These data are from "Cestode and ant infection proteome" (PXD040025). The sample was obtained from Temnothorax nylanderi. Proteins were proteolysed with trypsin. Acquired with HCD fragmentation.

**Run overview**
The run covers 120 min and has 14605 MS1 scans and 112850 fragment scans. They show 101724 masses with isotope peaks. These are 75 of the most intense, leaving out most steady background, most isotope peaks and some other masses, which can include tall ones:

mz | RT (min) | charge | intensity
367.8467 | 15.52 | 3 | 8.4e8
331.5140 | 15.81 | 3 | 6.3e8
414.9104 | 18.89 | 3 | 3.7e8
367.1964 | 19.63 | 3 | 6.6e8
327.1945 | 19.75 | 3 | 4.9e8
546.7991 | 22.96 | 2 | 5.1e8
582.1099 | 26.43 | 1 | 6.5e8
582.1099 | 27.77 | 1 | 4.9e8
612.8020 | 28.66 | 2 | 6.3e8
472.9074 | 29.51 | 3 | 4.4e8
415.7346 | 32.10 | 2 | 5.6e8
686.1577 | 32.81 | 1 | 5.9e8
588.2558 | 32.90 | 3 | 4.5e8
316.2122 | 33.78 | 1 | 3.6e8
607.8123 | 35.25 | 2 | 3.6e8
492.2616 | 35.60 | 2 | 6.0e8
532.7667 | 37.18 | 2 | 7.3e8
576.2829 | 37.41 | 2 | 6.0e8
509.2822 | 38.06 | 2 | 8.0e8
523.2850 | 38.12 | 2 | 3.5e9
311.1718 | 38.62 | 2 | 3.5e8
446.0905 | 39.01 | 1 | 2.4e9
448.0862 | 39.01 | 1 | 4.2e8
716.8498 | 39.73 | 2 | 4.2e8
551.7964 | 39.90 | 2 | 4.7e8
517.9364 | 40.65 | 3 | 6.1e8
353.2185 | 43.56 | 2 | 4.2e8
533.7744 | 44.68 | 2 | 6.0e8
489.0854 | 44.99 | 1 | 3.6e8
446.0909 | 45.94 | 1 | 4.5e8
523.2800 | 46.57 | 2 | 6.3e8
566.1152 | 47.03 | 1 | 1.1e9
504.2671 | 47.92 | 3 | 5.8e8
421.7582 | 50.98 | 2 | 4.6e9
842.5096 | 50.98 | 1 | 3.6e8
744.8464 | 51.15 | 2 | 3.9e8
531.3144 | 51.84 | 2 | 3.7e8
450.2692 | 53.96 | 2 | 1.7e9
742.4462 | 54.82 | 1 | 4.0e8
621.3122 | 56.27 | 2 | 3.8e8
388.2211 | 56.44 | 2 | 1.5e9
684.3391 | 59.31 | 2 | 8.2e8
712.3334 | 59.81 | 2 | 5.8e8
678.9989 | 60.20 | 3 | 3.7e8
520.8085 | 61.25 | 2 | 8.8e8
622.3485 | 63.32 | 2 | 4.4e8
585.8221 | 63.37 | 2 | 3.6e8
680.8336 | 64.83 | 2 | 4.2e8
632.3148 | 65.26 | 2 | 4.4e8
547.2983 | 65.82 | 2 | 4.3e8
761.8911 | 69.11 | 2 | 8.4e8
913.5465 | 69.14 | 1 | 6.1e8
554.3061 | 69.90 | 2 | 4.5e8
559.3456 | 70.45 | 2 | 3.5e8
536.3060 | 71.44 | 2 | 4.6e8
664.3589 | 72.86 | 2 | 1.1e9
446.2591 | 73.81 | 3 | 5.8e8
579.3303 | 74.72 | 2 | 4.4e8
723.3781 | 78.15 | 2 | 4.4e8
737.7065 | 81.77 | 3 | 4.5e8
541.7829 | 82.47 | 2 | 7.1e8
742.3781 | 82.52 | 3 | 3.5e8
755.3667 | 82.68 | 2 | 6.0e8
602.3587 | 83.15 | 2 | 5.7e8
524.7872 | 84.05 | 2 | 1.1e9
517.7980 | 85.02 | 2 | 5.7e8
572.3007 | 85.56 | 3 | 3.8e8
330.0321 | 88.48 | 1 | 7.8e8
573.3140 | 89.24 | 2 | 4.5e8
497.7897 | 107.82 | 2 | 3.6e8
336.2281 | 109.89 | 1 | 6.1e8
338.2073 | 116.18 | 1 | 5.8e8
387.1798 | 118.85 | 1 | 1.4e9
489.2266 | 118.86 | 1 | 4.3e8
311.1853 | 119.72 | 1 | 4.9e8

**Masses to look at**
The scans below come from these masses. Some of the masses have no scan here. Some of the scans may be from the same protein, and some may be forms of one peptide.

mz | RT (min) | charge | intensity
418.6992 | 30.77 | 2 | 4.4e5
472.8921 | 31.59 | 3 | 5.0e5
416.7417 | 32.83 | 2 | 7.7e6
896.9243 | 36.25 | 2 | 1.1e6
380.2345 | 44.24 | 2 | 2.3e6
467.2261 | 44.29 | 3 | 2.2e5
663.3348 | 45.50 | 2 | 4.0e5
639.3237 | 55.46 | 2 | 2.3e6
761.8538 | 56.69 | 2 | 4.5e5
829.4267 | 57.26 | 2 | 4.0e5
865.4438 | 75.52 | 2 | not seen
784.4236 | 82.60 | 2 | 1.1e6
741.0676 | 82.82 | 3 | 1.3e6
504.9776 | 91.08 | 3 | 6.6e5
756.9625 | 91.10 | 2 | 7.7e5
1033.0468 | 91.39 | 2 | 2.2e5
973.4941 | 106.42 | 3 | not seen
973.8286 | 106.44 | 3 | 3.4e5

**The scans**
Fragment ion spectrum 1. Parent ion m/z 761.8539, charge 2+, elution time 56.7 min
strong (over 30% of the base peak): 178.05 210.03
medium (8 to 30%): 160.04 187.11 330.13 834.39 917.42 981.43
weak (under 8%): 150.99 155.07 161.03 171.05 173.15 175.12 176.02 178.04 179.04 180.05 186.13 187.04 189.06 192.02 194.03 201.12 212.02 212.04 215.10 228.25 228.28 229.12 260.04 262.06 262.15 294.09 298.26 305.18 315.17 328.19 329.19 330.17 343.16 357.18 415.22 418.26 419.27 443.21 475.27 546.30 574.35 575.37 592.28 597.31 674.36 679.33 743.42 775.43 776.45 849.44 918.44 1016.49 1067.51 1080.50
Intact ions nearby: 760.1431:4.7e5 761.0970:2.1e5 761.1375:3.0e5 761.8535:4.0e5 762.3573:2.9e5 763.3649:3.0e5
Peak labels: {"175.12": "y_1", "187.11": "a_2", "215.10": "b_2", "262.15": "y_2", "330.13": "b_3", "415.22": "a_4", "443.21": "b_4", "475.27": "y_4", "546.30": "y_5", "674.36": "y_6", "834.39": "y_7", "917.42": "y_8-CH4SO", "981.43": "y_8", "1016.49": "y_9-CH4SO", "1080.50": "y_9"}
Proposed peptides:
#1 DVDLVM[Oxidation]C[Carbamidomethyl]QANVSR, confident, 99%
Source protein: Nascent polypeptide-associated complex subunit alpha (LOC112464602, A0A6J1R019, Temnothorax curvispinosus)

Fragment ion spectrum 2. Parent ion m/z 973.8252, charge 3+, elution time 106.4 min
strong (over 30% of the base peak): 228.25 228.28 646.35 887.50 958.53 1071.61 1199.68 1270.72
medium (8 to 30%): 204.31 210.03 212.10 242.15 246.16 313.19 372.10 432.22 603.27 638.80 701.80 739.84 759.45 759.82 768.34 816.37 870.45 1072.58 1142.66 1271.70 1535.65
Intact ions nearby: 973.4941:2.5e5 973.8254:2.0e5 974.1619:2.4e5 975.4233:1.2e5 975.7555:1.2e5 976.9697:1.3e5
Peak labels: {"212.10": "internal PN", "242.15": "internal QI", "246.16": "y_2", "313.19": "internal LAQ", "432.22": "y_4", "603.27": "b_11-NH3 2+", "646.35": "y_6", "739.84": "b_14 2+", "759.45": "y_7", "759.82": "b_15-NH3 2+", "768.34": "b_15 2+", "816.37": "b_16-NH3 2+", "887.50": "y_8", "958.53": "y_9", "1071.61": "y_10", "1142.66": "y_11", "1199.68": "y_12", "1270.72": "y_13", "1535.65": "b_15"}
Proposed peptides:
#1 SDPNVTEHLDNANAGIAGALAQITLGEAR via the M+1 peak, probable, 90%
Source protein: glycogenin glucosyltransferase (DBV15_02472, A0A4V3SBT7, Temnothorax longispinosus)

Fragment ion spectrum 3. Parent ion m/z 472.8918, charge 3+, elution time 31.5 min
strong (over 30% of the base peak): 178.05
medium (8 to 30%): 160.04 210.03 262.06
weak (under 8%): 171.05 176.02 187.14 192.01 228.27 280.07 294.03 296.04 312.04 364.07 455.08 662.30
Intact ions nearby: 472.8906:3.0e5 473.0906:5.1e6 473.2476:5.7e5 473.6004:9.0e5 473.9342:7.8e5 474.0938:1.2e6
Peak labels: -
Proposed peptides: unidentified

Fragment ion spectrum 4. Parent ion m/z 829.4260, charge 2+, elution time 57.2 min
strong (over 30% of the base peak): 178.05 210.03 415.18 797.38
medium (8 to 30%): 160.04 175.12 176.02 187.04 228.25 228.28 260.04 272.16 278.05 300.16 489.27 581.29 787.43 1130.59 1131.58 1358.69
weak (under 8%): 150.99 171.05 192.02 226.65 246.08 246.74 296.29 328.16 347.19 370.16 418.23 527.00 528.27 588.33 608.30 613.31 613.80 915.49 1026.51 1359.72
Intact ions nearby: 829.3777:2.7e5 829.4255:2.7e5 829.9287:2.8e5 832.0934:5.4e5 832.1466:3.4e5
Peak labels: {"272.16": "a_2", "300.16": "b_2", "328.16": "internal QQA", "347.19": "y_3", "415.18": "b_3", "418.23": "y_4", "489.27": "y_5", "528.27": "b_4", "588.33": "y_6", "787.43": "y_8", "915.49": "y_9", "1026.51": "y_10-NH3", "1130.59": "y_11", "1358.69": "y_13"}
Proposed peptides:
#1 [Carbamidomethyl]-IEDLSQQAQVAAAEK, likely, 65%
#2 IE[Carbamidomethyl]DLSQQAQVAAAEK, unlikely, 5%
Too few site-determining ions to place the modification firmly.
Source protein: Nascent polypeptide-associated complex subunit alpha (LOC112464602, A0A6J1R019, Temnothorax curvispinosus), if the peptide is right

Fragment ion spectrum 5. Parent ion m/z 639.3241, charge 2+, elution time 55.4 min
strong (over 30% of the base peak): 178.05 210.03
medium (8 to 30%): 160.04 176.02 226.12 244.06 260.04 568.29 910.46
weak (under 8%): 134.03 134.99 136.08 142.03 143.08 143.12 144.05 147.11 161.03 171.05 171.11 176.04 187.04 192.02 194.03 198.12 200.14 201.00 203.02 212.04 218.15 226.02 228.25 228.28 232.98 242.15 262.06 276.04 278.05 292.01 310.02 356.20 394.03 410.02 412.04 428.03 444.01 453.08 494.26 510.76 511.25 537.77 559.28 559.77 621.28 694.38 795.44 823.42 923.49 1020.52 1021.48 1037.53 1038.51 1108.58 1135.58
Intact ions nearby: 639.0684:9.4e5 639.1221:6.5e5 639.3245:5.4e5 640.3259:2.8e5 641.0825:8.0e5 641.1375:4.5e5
Peak labels: {"143.08": "b_2", "147.11": "y_1", "200.14": "y_2-H2O", "218.15": "y_2", "494.26": "y_4", "510.76": "y_9-H2O 2+", "511.25": "y_9-NH3 2+", "559.28": "y_10-H2O 2+", "559.77": "y_10-NH3 2+", "568.29": "y_10 2+", "694.38": "y_6", "823.42": "y_7", "910.46": "y_8", "1021.48": "y_9-NH3", "1038.51": "y_9"}
Proposed peptides:
#1 AAPQSESLFEAK, confident, 99%
Source protein: glycogenin glucosyltransferase (DBV15_02472, A0A4V3SBT7, Temnothorax longispinosus)

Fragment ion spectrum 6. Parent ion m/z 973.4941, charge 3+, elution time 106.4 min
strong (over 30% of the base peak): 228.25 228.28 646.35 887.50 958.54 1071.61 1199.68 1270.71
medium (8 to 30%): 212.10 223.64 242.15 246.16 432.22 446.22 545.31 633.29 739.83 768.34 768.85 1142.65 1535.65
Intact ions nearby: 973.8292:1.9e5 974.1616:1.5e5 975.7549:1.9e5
Peak labels: {"212.10": "internal PN", "242.15": "internal QI", "246.16": "y_2", "432.22": "y_4", "545.31": "y_5", "646.35": "y_6", "739.83": "b_14 2+", "768.34": "b_15 2+", "887.50": "y_8", "958.54": "y_9", "1071.61": "y_10", "1142.65": "y_11", "1199.68": "y_12", "1270.71": "y_13", "1535.65": "b_15"}
Proposed peptides:
#1 SDPNVTEHLDNANAGIAGALAQITLGEAR, probable, 90%
Source protein: glycogenin glucosyltransferase (DBV15_02472, A0A4V3SBT7, Temnothorax longispinosus)

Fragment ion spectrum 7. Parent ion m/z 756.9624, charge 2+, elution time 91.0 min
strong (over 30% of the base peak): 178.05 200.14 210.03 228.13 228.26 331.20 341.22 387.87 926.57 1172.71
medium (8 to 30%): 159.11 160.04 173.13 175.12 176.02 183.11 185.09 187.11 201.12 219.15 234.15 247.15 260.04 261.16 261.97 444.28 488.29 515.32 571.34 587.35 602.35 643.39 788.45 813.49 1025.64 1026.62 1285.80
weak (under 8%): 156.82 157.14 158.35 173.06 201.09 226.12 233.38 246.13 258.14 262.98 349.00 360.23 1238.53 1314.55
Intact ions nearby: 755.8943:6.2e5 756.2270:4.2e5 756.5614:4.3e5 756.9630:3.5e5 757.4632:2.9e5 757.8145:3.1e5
Peak labels: {"200.14": "a_2", "228.13": "b_2", "341.22": "b_3", "360.23": "internal LFV", "488.29": "b_4", "571.34": "y_5", "587.35": "b_5", "643.39": "y_11 2+", "813.49": "y_7", "926.57": "y_8", "1025.64": "y_9", "1172.71": "y_10", "1285.80": "y_11"}
Proposed peptides:
#1 NILFVINKPDVLK, confident, 99%
Source protein: Nascent polypeptide-associated complex subunit alpha (LOC112464602, A0A6J1R019, Temnothorax curvispinosus)

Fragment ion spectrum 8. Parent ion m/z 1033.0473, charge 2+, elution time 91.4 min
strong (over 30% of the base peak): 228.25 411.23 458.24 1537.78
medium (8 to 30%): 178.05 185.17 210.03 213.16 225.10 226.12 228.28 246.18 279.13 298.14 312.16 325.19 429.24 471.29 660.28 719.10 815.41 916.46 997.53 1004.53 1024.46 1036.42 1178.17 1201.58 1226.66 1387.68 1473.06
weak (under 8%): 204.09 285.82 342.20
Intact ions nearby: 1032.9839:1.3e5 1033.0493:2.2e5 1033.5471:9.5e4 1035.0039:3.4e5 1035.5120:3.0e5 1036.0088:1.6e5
Peak labels: {"185.17": "a_2", "213.16": "b_2", "226.12": "internal QP", "312.16": "internal VPD", "342.20": "b_3", "411.23": "b_4-H2O", "429.24": "b_4", "458.24": "y_4", "997.53": "y_9", "1226.66": "y_11", "1537.78": "y_14"}
Proposed peptides:
#1 VIESVPDVTQPLTIDPGER, probable, 90%
Source protein: glycogenin glucosyltransferase (DBV15_02472, A0A4V3SBT7, Temnothorax longispinosus)

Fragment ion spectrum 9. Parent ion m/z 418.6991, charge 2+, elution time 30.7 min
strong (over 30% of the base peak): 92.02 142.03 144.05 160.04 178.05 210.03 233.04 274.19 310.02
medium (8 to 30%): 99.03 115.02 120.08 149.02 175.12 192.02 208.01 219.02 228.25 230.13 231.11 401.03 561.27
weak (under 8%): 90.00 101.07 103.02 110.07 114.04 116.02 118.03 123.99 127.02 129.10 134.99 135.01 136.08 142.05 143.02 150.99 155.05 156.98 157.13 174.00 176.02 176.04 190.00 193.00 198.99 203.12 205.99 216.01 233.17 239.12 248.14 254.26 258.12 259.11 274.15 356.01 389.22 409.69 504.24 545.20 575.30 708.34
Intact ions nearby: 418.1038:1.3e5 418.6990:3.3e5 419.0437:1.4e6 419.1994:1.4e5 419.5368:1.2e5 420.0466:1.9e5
Peak labels: {"101.07": "a_1", "120.08": "imm. F", "175.12": "y_1", "248.14": "a_2", "258.12": "b_2-H2O", "259.11": "b_2-NH3", "274.19": "y_2", "389.22": "y_3", "409.69": "p-H2O 2+", "504.24": "y_4", "545.20": "b_5-H2O", "561.27": "y_5", "708.34": "y_6"}
Proposed peptides:
#1 QFGDDVR, confident, 99%
Source protein: glycogenin glucosyltransferase (DBV15_02472, A0A4V3SBT7, Temnothorax longispinosus)

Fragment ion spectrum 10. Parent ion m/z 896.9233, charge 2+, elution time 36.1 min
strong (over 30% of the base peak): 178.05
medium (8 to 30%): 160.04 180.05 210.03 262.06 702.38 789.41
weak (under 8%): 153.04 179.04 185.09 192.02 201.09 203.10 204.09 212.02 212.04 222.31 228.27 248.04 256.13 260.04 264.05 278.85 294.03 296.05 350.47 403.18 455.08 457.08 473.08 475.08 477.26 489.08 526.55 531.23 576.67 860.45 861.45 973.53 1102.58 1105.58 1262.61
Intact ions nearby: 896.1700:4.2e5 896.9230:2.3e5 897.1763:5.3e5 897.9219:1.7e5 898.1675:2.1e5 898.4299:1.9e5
Peak labels: {"185.09": "b_2-H2O", "203.10": "b_2", "256.13": "b_3-H2O", "403.18": "b_4", "477.26": "y_4", "531.23": "b_5", "702.38": "y_6", "789.41": "y_7", "860.45": "y_8", "973.53": "y_9", "1102.58": "y_10", "1262.61": "y_11"}
Proposed peptides:
#1 TTAEQC[Carbamidomethyl]ELASPQTTQK, confident, 99%
Source protein: glycogenin glucosyltransferase (DBV15_02472, A0A4V3SBT7, Temnothorax longispinosus)

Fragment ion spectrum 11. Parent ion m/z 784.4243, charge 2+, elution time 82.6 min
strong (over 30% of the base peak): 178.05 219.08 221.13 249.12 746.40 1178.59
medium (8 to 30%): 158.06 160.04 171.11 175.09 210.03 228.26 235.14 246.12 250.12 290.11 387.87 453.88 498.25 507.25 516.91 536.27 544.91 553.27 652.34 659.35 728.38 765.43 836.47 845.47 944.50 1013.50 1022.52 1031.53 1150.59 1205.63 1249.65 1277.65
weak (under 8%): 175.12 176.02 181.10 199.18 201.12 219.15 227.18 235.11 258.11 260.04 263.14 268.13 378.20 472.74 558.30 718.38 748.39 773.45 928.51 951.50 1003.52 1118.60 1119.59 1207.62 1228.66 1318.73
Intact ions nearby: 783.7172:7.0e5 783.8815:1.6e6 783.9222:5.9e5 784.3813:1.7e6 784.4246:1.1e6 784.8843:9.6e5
Peak labels: {"221.13": "a_2", "249.12": "b_2", "378.20": "y_4", "536.27": "b_5", "746.40": "y_8", "845.47": "y_9", "1118.60": "y_12", "1205.63": "y_13", "1318.73": "y_14"}
Proposed peptides:
#1 TFISSSVVPLGTSSGK via the M+1 peak, likely, 80%
Source protein: glycogenin glucosyltransferase (DBV15_02472, A0A4V3SBT7, Temnothorax longispinosus), if the peptide is right

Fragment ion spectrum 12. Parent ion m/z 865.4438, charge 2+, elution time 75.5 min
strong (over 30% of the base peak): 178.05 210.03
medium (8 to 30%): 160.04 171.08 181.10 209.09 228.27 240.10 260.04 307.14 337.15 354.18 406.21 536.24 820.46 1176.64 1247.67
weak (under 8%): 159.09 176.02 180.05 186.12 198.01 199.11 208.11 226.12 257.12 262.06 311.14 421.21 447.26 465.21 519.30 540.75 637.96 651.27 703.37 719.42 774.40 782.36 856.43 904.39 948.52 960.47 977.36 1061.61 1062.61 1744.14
Peak labels: {"199.11": "a_2", "209.09": "b_2-H2O", "307.14": "y_2", "337.15": "b_3-H2O", "354.18": "internal PQQ", "406.21": "y_3", "465.21": "b_4-H2O", "519.30": "y_4", "536.24": "b_5-H2O", "651.27": "b_6-H2O", "719.42": "y_6", "782.36": "b_7", "820.46": "y_7", "856.43": "p-H2O 2+", "948.52": "y_8", "1061.61": "y_9", "1062.61": "y_9 13C", "1176.64": "y_10", "1247.67": "y_11"}
Proposed peptides:
#1 EPQQADLQTSLLVC[Carbamidomethyl]K, confident, 99%
Source protein: glycogenin glucosyltransferase (DBV15_02472, A0A4V3SBT7, Temnothorax longispinosus)

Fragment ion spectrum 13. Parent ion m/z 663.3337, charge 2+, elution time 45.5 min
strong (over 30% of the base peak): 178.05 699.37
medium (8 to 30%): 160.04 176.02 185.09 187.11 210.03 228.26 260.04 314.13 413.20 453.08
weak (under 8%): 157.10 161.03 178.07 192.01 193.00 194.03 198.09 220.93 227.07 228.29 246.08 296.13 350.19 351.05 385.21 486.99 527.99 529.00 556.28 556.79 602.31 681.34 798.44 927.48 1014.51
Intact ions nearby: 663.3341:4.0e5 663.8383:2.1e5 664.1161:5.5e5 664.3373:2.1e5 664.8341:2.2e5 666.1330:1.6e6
Peak labels: {"187.11": "a_2", "296.13": "internal PSE-H2O", "314.13": "internal PSE", "350.19": "y_7 2+", "413.20": "internal VPSE", "556.28": "y_11 2+", "556.79": "y_11 2+ 13C", "602.31": "y_6", "699.37": "y_7", "798.44": "y_8", "927.48": "y_9", "1014.51": "y_10"}
Proposed peptides:
#1 DVPSEVPPATEGK, confident, 98%
Source protein: glycogenin glucosyltransferase (DBV15_02472, A0A4V3SBT7, Temnothorax longispinosus)

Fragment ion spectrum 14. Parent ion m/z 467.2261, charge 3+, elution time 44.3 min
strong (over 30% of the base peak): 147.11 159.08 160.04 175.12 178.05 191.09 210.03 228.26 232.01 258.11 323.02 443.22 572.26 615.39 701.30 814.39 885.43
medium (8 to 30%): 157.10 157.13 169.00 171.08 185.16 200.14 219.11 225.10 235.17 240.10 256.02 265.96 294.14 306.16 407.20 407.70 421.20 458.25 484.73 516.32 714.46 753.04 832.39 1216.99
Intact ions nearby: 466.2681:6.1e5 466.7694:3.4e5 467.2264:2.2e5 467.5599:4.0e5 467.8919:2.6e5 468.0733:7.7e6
Peak labels: {"159.08": "b_2", "175.12": "y_1", "306.16": "y_2", "407.70": "y_6 2+", "443.22": "y_3", "572.26": "y_4", "701.30": "y_5", "814.39": "y_6", "885.43": "y_7"}
Proposed peptides:
#1 SAEQVALEEHMR, confident, 99%
Source protein: glycogenin glucosyltransferase (DBV15_02472, A0A4V3SBT7, Temnothorax longispinosus)

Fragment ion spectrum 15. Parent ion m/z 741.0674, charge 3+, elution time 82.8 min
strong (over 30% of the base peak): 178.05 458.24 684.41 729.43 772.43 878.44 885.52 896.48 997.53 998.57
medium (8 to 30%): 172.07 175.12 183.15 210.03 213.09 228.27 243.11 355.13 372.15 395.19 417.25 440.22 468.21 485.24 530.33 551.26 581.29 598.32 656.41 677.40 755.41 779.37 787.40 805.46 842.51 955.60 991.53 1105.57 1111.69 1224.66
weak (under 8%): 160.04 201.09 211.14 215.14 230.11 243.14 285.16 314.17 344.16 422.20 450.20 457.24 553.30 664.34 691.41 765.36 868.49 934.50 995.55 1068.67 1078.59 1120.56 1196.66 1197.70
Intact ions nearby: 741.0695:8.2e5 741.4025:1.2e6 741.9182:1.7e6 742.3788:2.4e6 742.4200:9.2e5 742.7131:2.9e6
Peak labels: {"175.12": "y_1", "344.16": "y_3-NH3", "458.24": "y_4", "656.41": "a_6", "684.41": "b_6", "787.40": "y_7", "868.49": "a_8", "896.48": "b_8", "995.55": "b_9", "997.53": "y_9", "1078.59": "b_10-H2O", "1196.66": "a_11", "1224.66": "b_11"}
Proposed peptides:
#1 RVIESVPDVTQPLTIDPGER, probable, 90%
Source protein: glycogenin glucosyltransferase (DBV15_02472, A0A4V3SBT7, Temnothorax longispinosus)

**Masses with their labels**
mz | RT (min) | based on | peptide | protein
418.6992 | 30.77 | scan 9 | QFGDDVR | glycogenin glucosyltransferase (A0A4V3SBT7)
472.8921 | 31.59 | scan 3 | not assigned | -
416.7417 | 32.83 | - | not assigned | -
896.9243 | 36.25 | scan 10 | TTAEQC[Carbamidomethyl]ELASPQTTQK | glycogenin glucosyltransferase (A0A4V3SBT7)
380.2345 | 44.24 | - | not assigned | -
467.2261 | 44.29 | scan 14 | SAEQVALEEHMR | glycogenin glucosyltransferase (A0A4V3SBT7)
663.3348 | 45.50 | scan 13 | DVPSEVPPATEGK | glycogenin glucosyltransferase (A0A4V3SBT7)
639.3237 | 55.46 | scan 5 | AAPQSESLFEAK | glycogenin glucosyltransferase (A0A4V3SBT7)
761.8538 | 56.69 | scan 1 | DVDLVM[Oxidation]C[Carbamidomethyl]QANVSR | Nascent polypeptide-associated complex subunit alpha (A0A6J1R019)
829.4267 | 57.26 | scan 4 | [Carbamidomethyl]-IEDLSQQAQVAAAEK (uncertain) | Nascent polypeptide-associated complex subunit alpha (A0A6J1R019), if the peptide is right
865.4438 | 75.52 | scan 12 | EPQQADLQTSLLVC[Carbamidomethyl]K | glycogenin glucosyltransferase (A0A4V3SBT7)
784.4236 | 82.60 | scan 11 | TFISSSVVPLGTSSGK via the M+1 peak (uncertain) | glycogenin glucosyltransferase (A0A4V3SBT7), if the peptide is right
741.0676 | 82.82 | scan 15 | RVIESVPDVTQPLTIDPGER | glycogenin glucosyltransferase (A0A4V3SBT7)
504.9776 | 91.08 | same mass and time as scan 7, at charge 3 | NILFVINKPDVLK | Nascent polypeptide-associated complex subunit alpha (A0A6J1R019)
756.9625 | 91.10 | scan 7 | NILFVINKPDVLK | Nascent polypeptide-associated complex subunit alpha (A0A6J1R019)
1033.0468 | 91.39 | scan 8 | VIESVPDVTQPLTIDPGER | glycogenin glucosyltransferase (A0A4V3SBT7)
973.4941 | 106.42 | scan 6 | SDPNVTEHLDNANAGIAGALAQITLGEAR | glycogenin glucosyltransferase (A0A4V3SBT7)
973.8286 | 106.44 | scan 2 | SDPNVTEHLDNANAGIAGALAQITLGEAR via the M+1 peak | glycogenin glucosyltransferase (A0A4V3SBT7)

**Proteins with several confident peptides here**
- Scans 1 and 7: 2 peptides of Nascent polypeptide-associated complex subunit alpha (LOC112464602, A0A6J1R019, Temnothorax curvispinosus). These scans cover residues 99-111 and 179-191 of its 214 residues. Scan 4 may belong here too.
- Scans 2, 5, 6, 8, 9, 10, 12, 13, 14 and 15: 9 peptides of glycogenin glucosyltransferase (DBV15_02472, A0A4V3SBT7, Temnothorax longispinosus). These scans cover residues 211-217, 568-608, 711-753, 812-831 and 947-959 of its 1229 residues. Scan 11 may belong here too.